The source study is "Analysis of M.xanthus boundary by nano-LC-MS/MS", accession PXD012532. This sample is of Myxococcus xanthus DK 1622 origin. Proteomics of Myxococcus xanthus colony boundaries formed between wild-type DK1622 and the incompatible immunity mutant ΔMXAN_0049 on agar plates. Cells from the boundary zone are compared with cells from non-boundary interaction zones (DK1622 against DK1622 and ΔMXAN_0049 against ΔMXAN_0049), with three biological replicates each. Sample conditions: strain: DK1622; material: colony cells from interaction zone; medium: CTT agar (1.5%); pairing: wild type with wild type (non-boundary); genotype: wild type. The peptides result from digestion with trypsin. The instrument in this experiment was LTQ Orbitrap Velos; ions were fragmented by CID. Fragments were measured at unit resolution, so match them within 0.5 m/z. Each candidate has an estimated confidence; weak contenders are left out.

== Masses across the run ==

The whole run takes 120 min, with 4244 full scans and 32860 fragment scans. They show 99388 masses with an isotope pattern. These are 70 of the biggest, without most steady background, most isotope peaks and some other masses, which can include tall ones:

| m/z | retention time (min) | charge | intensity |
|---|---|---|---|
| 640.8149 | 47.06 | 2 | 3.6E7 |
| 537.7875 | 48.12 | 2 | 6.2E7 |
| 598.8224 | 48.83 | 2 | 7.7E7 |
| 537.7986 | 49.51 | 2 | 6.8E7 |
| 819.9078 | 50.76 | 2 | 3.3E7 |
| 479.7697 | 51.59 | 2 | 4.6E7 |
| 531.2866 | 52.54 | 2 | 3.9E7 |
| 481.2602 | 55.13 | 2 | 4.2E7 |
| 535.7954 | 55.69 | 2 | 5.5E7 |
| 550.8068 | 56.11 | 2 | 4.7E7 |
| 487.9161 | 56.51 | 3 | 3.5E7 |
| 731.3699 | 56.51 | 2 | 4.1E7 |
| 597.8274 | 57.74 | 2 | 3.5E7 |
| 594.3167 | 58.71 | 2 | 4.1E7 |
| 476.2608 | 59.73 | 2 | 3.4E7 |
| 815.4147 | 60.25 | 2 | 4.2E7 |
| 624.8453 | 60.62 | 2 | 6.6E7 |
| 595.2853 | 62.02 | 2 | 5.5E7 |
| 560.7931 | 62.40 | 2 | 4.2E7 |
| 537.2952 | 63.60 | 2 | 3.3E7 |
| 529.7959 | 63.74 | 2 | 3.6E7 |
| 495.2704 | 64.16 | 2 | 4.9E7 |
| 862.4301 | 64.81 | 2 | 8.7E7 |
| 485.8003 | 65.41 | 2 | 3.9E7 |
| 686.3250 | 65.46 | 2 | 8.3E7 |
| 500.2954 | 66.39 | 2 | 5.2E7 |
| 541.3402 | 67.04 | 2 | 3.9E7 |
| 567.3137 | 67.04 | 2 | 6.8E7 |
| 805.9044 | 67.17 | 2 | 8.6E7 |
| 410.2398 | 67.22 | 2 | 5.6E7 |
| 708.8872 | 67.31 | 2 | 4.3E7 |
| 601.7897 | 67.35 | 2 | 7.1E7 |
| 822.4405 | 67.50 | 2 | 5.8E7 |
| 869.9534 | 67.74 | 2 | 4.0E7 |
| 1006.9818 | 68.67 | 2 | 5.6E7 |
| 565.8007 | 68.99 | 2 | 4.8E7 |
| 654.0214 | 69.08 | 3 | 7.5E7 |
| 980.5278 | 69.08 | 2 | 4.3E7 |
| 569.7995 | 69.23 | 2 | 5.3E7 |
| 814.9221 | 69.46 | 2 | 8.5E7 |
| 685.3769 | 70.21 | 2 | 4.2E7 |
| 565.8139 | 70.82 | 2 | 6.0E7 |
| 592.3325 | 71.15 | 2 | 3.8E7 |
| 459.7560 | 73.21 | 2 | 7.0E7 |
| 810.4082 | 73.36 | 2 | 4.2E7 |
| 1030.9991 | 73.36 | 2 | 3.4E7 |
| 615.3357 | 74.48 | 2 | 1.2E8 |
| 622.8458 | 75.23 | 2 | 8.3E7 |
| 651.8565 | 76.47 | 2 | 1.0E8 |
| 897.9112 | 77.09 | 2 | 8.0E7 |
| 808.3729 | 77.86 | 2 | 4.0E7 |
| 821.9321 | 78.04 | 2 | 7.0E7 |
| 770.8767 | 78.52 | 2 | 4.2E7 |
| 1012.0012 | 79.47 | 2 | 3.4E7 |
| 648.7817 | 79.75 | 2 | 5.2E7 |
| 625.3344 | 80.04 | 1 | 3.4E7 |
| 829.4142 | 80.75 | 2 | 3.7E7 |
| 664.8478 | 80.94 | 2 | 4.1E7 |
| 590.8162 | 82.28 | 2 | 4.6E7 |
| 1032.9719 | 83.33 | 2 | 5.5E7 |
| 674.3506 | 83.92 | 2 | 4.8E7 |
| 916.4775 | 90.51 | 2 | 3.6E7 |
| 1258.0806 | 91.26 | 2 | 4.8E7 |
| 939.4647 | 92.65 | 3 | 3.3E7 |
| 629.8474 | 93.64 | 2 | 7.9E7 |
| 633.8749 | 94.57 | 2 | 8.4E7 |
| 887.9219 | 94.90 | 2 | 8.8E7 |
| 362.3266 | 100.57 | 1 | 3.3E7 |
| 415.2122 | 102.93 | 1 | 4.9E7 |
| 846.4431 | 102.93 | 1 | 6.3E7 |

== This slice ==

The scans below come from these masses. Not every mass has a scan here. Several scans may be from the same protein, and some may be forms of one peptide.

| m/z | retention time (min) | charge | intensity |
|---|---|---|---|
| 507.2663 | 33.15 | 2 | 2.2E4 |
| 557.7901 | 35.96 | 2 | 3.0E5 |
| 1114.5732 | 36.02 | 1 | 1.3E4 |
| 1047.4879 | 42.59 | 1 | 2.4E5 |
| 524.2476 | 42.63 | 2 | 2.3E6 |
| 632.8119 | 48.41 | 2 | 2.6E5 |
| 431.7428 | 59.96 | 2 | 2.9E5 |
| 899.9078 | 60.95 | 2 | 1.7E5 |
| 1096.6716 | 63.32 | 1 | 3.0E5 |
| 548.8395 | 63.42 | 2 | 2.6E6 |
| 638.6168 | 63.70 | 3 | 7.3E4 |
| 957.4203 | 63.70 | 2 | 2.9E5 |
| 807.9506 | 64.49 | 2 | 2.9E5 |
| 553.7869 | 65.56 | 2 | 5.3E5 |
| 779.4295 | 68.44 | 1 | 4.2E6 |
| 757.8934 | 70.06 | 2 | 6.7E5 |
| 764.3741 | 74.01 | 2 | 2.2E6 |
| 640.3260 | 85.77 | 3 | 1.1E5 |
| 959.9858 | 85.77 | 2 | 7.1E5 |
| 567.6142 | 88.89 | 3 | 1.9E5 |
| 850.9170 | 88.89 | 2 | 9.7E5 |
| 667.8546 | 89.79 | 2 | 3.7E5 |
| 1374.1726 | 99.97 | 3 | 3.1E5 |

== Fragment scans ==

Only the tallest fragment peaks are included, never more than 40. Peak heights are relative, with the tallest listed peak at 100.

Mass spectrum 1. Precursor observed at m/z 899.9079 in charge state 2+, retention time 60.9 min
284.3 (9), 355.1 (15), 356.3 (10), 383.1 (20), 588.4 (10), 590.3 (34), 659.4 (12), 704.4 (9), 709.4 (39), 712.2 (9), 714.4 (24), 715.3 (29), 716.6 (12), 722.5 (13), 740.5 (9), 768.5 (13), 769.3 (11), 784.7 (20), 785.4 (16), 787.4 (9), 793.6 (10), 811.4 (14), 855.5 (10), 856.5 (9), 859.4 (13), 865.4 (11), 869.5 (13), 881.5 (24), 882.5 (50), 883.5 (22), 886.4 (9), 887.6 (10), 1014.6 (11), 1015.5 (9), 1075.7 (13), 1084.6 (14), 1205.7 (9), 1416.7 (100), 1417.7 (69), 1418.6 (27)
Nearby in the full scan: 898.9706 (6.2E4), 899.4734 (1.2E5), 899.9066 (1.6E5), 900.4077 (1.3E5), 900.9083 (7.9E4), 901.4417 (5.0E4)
Plausible peptides:
* APDVPDESEAEAAEAAAR [0.90]
Source protein: Ribonuclease, Rne/Rng family (MXAN_5640, Q1D0P4)
Marked peaks: 284.3 b3; 383.1 b4; 588.4 y6; 659.4 y7; 811.4 b8; 855.5 y17-H2O(2+); 859.4 y9; 1075.7 y11; 1416.7 y14; 1417.7 y14+i

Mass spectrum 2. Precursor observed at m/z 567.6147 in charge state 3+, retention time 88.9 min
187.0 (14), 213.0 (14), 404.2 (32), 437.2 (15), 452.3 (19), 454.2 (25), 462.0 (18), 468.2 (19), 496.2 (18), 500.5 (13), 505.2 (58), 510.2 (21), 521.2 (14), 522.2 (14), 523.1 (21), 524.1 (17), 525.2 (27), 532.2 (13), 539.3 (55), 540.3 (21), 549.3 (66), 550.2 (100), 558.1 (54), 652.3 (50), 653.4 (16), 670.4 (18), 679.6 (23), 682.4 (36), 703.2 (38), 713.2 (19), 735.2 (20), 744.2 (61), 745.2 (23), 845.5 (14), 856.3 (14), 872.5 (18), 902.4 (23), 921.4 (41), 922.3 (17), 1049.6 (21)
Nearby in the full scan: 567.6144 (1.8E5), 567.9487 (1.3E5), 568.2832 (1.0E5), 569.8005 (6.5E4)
Plausible peptides:
* TLEPVAAYGFFTDNR [0.99]
Source protein: Uncharacterized protein (MXAN_1916, Q1DB13)
Marked peaks: 404.2 y3; 505.2 y4; 510.2 y8(2+); 525.2 b10(2+); 652.3 y5; 653.4 y5+i; 670.4 y12-H2O(2+); 679.6 y12(2+); 682.4 b7; 744.2 y13(2+); 845.5 b8; 856.3 y7; 902.4 b9; 1049.6 b10

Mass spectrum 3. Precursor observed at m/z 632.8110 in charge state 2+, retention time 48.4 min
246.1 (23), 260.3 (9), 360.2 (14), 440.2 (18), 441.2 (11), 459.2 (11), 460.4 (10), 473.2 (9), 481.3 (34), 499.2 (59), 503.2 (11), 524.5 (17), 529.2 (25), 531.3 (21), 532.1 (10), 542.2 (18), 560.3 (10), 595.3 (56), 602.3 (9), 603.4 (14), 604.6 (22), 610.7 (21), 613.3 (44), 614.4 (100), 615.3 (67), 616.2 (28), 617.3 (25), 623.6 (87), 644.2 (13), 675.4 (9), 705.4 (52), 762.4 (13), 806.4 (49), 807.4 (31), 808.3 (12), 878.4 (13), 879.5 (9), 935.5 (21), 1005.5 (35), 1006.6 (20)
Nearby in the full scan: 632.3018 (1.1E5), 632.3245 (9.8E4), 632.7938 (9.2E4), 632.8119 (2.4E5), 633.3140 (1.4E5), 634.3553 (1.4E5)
Plausible peptides:
* ESIETAPYGAAR [0.90]
Source protein: Peptidase M16 (BHS09_00035, A0AAE6FU87)
Marked peaks: 246.1 y2; 459.2 b4; 542.2 b5-H2O; 560.3 b5; 613.3 b6-H2O; 623.6 precursor-H2O(2+); 705.4 y7; 806.4 y8; 807.4 y8+i; 935.5 y9

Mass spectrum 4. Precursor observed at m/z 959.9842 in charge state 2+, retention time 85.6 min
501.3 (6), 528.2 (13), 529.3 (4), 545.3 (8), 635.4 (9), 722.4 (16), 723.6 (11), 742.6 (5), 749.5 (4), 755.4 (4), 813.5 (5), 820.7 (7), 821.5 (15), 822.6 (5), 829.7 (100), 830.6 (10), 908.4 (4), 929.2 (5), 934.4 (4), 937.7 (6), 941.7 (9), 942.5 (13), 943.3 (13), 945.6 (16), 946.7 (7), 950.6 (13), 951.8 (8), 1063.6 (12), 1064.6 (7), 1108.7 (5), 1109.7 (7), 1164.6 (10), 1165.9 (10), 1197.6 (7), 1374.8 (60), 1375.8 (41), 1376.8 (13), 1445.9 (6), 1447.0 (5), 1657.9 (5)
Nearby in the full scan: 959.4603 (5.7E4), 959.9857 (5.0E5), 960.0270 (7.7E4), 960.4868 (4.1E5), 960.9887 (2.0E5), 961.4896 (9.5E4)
Plausible peptides:
* FNPDAPLTLEVSNQFAR [0.99]
Source protein: Uncharacterized protein (MXAN_1916, Q1DB13)
Marked peaks: 528.2 b5-NH3; 529.3 b5-NH3+i; 545.3 b5; 635.4 y5; 722.4 y6; 755.4 b7; 821.5 y7; 822.6 y7+i; 829.7 y15(2+); 941.7 a9; 950.6 y8; 1063.6 y9; 1064.6 y9+i; 1164.6 y10; 1197.6 b11; 1374.8 y12; 1375.8 y12+i; 1445.9 y13; 1447.0 y13+i; 1657.9 y15

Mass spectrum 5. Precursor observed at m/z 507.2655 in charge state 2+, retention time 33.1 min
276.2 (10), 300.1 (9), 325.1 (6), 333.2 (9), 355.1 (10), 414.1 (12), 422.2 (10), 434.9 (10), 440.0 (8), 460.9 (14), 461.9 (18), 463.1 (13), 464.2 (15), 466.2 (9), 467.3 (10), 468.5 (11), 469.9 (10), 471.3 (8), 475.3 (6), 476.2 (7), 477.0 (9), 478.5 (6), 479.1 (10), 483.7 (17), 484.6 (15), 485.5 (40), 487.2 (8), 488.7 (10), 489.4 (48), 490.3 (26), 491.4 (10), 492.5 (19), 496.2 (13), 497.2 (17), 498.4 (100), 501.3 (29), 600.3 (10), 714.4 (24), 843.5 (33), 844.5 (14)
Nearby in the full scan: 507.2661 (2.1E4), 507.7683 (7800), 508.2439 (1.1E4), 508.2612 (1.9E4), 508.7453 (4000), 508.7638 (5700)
Plausible peptides:
* VAENVPQEK [0.99]
Source protein: Ribonuclease, Rne/Rng family (MXAN_5640, Q1D0P4)
Marked peaks: 276.2 y2; 300.1 b3; 414.1 b4; 422.2 y7(2+); 496.2 b5-NH3; 498.4 precursor-H2O(2+); 501.3 y4; 600.3 y5; 714.4 y6; 843.5 y7; 844.5 y7+i

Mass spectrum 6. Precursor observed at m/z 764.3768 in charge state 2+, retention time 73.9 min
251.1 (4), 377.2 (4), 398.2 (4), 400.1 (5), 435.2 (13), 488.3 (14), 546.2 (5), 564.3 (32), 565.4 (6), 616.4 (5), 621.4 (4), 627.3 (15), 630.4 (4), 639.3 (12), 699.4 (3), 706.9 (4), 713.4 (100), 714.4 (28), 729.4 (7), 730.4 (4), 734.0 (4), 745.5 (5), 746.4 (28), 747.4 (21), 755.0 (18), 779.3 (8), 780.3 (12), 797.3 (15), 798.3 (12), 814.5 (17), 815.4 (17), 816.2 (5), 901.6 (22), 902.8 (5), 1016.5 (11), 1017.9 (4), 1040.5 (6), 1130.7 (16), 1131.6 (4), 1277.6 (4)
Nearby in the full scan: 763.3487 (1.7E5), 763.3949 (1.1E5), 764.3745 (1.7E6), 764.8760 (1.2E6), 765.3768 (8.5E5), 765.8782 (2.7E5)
Plausible peptides:
* SYFNDSTPGASLLR [0.99]
Source protein: Uncharacterized protein (MXAN_1916, Q1DB13)
Marked peaks: 251.1 b2; 398.2 b3; 488.3 y4; 616.4 y6; 627.3 b5; 630.4 y12-H2O(2+); 639.3 y12(2+); 713.4 y7; 797.3 b7-H2O; 814.5 y8; 815.4 b7; 816.2 b7+i; 901.6 y9; 1016.5 y10; 1040.5 b10; 1130.7 y11; 1131.6 y11+i; 1277.6 y12

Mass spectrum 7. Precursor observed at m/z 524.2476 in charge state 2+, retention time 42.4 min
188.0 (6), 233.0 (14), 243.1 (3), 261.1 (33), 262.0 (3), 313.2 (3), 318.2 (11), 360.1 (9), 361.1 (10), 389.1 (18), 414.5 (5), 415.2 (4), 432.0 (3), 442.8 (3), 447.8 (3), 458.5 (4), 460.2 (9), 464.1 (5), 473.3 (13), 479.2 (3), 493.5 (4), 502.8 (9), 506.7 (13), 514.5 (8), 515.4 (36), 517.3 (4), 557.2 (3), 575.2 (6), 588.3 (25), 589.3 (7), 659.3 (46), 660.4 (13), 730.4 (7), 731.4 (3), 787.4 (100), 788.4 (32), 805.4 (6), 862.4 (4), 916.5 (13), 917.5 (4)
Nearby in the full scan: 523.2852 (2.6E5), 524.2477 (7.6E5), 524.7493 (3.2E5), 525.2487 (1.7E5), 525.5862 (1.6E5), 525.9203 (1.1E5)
Plausible peptides:
* MEGAADLNAR [0.99]
Source protein: Uncharacterized protein (MXAN_1916, Q1DB13)
Marked peaks: 233.0 a2; 243.1 b2-H2O; 261.1 b2; 318.2 b3; 360.1 y3; 361.1 a4; 389.1 b4; 460.2 b5; 473.3 y4; 515.4 precursor-H2O(2+); 557.2 b6-H2O; 575.2 b6; 588.3 y5; 589.3 y5+i; 659.3 y6; 660.4 y6+i; 730.4 y7; 731.4 y7+i; 787.4 y8; 788.4 y8+i; 916.5 y9; 917.5 y9+i

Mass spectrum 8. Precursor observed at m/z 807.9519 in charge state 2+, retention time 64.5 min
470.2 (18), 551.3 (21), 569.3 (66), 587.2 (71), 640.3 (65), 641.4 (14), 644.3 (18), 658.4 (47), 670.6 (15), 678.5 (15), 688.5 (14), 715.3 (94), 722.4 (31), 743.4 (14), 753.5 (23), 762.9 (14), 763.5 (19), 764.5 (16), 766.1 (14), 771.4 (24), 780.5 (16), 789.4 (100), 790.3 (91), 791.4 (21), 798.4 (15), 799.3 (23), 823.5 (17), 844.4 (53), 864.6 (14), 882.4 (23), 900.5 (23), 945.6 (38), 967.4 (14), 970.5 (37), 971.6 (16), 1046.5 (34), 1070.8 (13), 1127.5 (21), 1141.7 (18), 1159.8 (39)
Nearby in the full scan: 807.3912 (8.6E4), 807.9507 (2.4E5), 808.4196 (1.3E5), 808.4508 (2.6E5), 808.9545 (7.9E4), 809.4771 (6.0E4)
Plausible peptides:
* TAALVLTTEPATAEVK [0.90]
Source protein: Serine/threonine protein kinase (MXAN_5696, Q1D0I9)
Marked peaks: 551.3 b6-H2O; 569.3 b6; 670.6 b7; 715.3 y7; 722.4 y14(2+); 753.5 b8-H2O; 771.4 b8; 799.3 precursor-H2O(2+); 844.4 y8; 882.4 b9-H2O; 900.5 b9; 945.6 y9; 1046.5 y10; 1141.7 y11-H2O or a12; 1159.8 y11

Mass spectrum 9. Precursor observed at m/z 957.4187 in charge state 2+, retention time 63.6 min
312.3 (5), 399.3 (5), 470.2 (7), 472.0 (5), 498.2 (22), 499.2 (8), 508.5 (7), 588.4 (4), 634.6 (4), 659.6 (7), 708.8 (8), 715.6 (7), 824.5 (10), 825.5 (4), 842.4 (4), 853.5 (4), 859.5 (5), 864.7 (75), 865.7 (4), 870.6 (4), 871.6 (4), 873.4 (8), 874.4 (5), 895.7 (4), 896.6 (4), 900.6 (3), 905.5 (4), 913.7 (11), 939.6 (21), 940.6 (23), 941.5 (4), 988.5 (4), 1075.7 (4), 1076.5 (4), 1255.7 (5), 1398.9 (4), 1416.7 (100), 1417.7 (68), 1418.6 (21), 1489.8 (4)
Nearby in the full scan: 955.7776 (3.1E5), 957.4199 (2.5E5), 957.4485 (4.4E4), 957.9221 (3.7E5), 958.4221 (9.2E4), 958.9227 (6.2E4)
Relative to scan 1, the neutral mass is about 115.02 Da heavier. Recurring here: that scan's y6, y7, y9, y11 and y14. Moved by the same mass: that scan's b3 to 399.3 (b4 here), b4 to 498.2 (b5 here).
Plausible peptides:
* DAPDVPDESEAEAAEAAAR [0.90]
Source protein: Ribonuclease, Rne/Rng family (MXAN_5640, Q1D0P4)
Marked peaks: 399.3 b4; 498.2 b5; 499.2 b5+i; 588.4 y6; 659.6 y7; 842.4 y9-NH3; 859.5 y9; 864.7 y17(2+); 988.5 y10; 1075.7 y11; 1255.7 b12; 1398.9 y14-H2O; 1416.7 y14; 1417.7 y14+i

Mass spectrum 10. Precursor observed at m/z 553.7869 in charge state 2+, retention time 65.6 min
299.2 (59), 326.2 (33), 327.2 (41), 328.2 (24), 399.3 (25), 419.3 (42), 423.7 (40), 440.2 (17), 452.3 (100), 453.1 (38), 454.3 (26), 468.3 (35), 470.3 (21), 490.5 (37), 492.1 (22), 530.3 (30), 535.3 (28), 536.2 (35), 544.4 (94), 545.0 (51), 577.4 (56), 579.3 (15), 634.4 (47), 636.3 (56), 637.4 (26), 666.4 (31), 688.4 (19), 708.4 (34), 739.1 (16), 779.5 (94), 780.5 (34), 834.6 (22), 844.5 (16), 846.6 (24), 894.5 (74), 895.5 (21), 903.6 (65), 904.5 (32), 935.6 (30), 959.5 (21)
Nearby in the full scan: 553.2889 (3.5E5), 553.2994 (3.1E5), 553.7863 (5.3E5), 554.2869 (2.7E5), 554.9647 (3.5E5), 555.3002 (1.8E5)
Plausible peptides:
* VIDAMSAPFR [0.99]
Source protein: Adenine phosphoribosyltransferase (apt, Q1D1H1)
Marked peaks: 399.3 b4; 419.3 y3; 490.5 y4; 530.3 b5; 545.0 precursor-H2O(2+); 577.4 y5; 688.4 b7; 708.4 y6; 779.5 y7; 780.5 y7+i; 894.5 y8; 895.5 y8+i

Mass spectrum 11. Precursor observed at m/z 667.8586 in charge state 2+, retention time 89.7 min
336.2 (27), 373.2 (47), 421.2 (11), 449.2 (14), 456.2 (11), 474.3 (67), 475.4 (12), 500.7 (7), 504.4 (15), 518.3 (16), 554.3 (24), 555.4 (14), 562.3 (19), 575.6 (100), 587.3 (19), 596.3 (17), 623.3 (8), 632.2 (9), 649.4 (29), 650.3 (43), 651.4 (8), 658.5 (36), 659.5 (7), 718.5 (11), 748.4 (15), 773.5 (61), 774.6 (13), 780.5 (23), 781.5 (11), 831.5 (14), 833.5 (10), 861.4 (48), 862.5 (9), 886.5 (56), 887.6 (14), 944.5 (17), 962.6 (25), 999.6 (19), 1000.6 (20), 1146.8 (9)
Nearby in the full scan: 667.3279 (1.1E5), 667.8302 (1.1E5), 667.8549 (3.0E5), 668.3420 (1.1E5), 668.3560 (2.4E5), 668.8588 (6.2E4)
Plausible peptides:
* MGFLLDAITPEK [0.99]
Source protein: Peptidase M16 (BHS09_00035, A0AAE6FU87)
Marked peaks: 336.2 b3; 373.2 y3; 421.2 a4; 449.2 b4; 456.2 y4-H2O; 474.3 y4; 475.4 y4+i; 500.7 y9(2+); 562.3 b5; 587.3 y5; 649.4 a6; 658.5 y6; 659.5 y6+i; 748.4 b7; 773.5 y7; 774.6 y7+i; 833.5 a8; 861.4 b8; 862.5 b8+i; 886.5 y8; 887.6 y8+i; 944.5 b9-H2O; 962.6 b9; 999.6 y9; 1146.8 y10

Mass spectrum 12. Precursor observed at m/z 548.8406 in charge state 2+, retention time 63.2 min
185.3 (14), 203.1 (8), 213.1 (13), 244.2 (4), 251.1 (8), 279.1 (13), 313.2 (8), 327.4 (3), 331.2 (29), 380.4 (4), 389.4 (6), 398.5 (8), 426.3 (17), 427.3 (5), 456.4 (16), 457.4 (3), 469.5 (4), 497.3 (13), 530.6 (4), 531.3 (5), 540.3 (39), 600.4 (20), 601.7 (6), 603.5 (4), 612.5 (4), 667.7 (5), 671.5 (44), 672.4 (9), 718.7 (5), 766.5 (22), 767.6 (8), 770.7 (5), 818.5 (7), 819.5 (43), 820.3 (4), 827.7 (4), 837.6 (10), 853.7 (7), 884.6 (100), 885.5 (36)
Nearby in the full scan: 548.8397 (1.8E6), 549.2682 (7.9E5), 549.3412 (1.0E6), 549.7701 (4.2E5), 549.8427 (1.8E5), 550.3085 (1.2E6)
Plausible peptides:
* VIGGVAGLVSPK [0.99]
Source protein: Uncharacterized protein (MXAN_1916, Q1DB13)
Marked peaks: 185.3 a2; 213.1 b2; 244.2 y2; 313.2 y3-H2O; 331.2 y3; 398.5 a5; 426.3 b5; 427.3 b5+i; 497.3 b6; 600.4 y6; 671.5 y7; 672.4 y7+i; 766.5 b9; 767.6 b9+i; 853.7 b10; 884.6 y10; 885.5 y10+i

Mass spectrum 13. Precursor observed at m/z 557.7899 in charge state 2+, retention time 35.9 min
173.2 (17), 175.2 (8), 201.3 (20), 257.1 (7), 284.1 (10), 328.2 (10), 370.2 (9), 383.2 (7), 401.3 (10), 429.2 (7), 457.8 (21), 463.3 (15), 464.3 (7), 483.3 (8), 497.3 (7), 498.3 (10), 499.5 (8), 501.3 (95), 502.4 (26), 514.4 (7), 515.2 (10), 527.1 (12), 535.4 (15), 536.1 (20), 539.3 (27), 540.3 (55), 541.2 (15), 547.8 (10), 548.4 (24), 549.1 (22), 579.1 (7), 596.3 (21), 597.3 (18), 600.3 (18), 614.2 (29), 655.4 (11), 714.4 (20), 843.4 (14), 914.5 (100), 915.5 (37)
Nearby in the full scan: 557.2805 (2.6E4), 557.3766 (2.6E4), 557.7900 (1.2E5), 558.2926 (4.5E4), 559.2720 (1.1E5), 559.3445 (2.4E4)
Against scan 5, the neutral mass is about 101.05 Da heavier. The peaks in common include that scan's y4, y5, y6 and y7. Shifted by that mass: scan 5's b3 to 401.3 (b4 here), b4 to 515.2 (b5 here).
Plausible peptides:
* TVAENVPQEK [0.99]
Source protein: Ribonuclease, Rne/Rng family (MXAN_5640, Q1D0P4)
Marked peaks: 173.2 a2; 201.3 b2; 383.2 b4-H2O; 401.3 b4; 457.8 y8(2+); 483.3 y4-H2O; 497.3 b5-H2O; 498.3 b5-NH3 or y9-H2O(2+); 501.3 y4; 502.4 y4+i; 515.2 b5; 549.1 precursor-H2O(2+); 596.3 b6-H2O; 600.3 y5; 614.2 b6; 714.4 y6; 843.4 y7; 914.5 y8; 915.5 y8+i

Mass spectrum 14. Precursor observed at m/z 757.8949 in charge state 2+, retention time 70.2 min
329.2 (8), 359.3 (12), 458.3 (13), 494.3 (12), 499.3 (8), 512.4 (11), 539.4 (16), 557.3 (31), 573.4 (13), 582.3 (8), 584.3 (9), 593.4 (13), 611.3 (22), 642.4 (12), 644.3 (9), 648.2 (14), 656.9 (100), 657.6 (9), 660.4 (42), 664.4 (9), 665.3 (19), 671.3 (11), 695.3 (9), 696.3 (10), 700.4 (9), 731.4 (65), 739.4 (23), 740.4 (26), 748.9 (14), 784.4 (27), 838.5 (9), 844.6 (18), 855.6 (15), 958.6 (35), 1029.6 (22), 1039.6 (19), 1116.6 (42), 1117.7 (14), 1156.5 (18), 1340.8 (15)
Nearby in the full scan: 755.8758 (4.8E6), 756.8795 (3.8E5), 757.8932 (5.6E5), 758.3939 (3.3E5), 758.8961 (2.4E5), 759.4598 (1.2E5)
Plausible peptides:
* SDPVSANLASDVALR [0.99]
Source protein: Uncharacterized protein (MXAN_1916, Q1DB13)
Marked peaks: 359.3 y3; 458.3 y4; 557.3 b6; 573.4 y5; 642.4 y6-H2O; 656.9 y13(2+); 660.4 y6; 671.3 b7; 731.4 y7; 748.9 precursor-H2O(2+); 784.4 b8; 844.6 y8; 958.6 y9; 1029.6 y10; 1039.6 b11-H2O; 1116.6 y11; 1117.7 y11+i; 1156.5 b12; 1340.8 b14

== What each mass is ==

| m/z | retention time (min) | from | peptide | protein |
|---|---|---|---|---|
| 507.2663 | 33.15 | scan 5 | VAENVPQEK | Ribonuclease, Rne/Rng family (Q1D0P4) |
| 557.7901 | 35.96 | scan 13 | TVAENVPQEK | Ribonuclease, Rne/Rng family (Q1D0P4) |
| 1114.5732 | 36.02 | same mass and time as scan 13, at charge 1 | TVAENVPQEK | Ribonuclease, Rne/Rng family (Q1D0P4) |
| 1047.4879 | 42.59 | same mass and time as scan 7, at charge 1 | MEGAADLNAR | Uncharacterized protein (Q1DB13) |
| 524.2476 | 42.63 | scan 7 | MEGAADLNAR | Uncharacterized protein (Q1DB13) |
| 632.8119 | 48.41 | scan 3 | ESIETAPYGAAR | Peptidase M16 (A0AAE6FU87) |
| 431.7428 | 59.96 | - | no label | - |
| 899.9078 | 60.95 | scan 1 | APDVPDESEAEAAEAAAR | Ribonuclease, Rne/Rng family (Q1D0P4) |
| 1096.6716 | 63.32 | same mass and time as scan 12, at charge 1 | VIGGVAGLVSPK | Uncharacterized protein (Q1DB13) |
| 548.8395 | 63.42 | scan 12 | VIGGVAGLVSPK | Uncharacterized protein (Q1DB13) |
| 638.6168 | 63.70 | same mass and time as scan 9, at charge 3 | DAPDVPDESEAEAAEAAAR | Ribonuclease, Rne/Rng family (Q1D0P4) |
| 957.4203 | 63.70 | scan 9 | DAPDVPDESEAEAAEAAAR | Ribonuclease, Rne/Rng family (Q1D0P4) |
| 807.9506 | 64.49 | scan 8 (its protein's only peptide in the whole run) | TAALVLTTEPATAEVK | Serine/threonine protein kinase (Q1D0I9) (rests on one peptide) |
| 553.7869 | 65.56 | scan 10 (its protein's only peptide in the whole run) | VIDAMSAPFR | apt (rests on one peptide) |
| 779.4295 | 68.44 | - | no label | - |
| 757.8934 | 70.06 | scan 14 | SDPVSANLASDVALR | Uncharacterized protein (Q1DB13) |
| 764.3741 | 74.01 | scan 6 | SYFNDSTPGASLLR | Uncharacterized protein (Q1DB13) |
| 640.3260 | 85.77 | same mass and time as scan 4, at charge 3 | FNPDAPLTLEVSNQFAR | Uncharacterized protein (Q1DB13) |
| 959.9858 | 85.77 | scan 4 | FNPDAPLTLEVSNQFAR | Uncharacterized protein (Q1DB13) |
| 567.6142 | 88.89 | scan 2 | TLEPVAAYGFFTDNR | Uncharacterized protein (Q1DB13) |
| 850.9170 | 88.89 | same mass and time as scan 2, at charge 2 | TLEPVAAYGFFTDNR | Uncharacterized protein (Q1DB13) |
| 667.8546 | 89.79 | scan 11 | MGFLLDAITPEK | Peptidase M16 (A0AAE6FU87) |
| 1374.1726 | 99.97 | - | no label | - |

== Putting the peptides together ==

- Scans 1, 5, 9 and 13: 4 peptides of Ribonuclease, Rne/Rng family (MXAN_5640, Q1D0P4). These scans cover residues 93-111 and 438-447 of its 936 residues.
- Scans 2, 4, 6, 7, 12 and 14: 6 peptides of Uncharacterized protein (MXAN_1916, Q1DB13). These scans cover residues 72-86, 127-153, 254-279 and 323-337 of its 421 residues.
- Scans 3 and 11: 2 peptides of Peptidase M16 (BHS09_00035, A0AAE6FU87). These scans cover residues 145-156 and 170-181 of its 470 residues.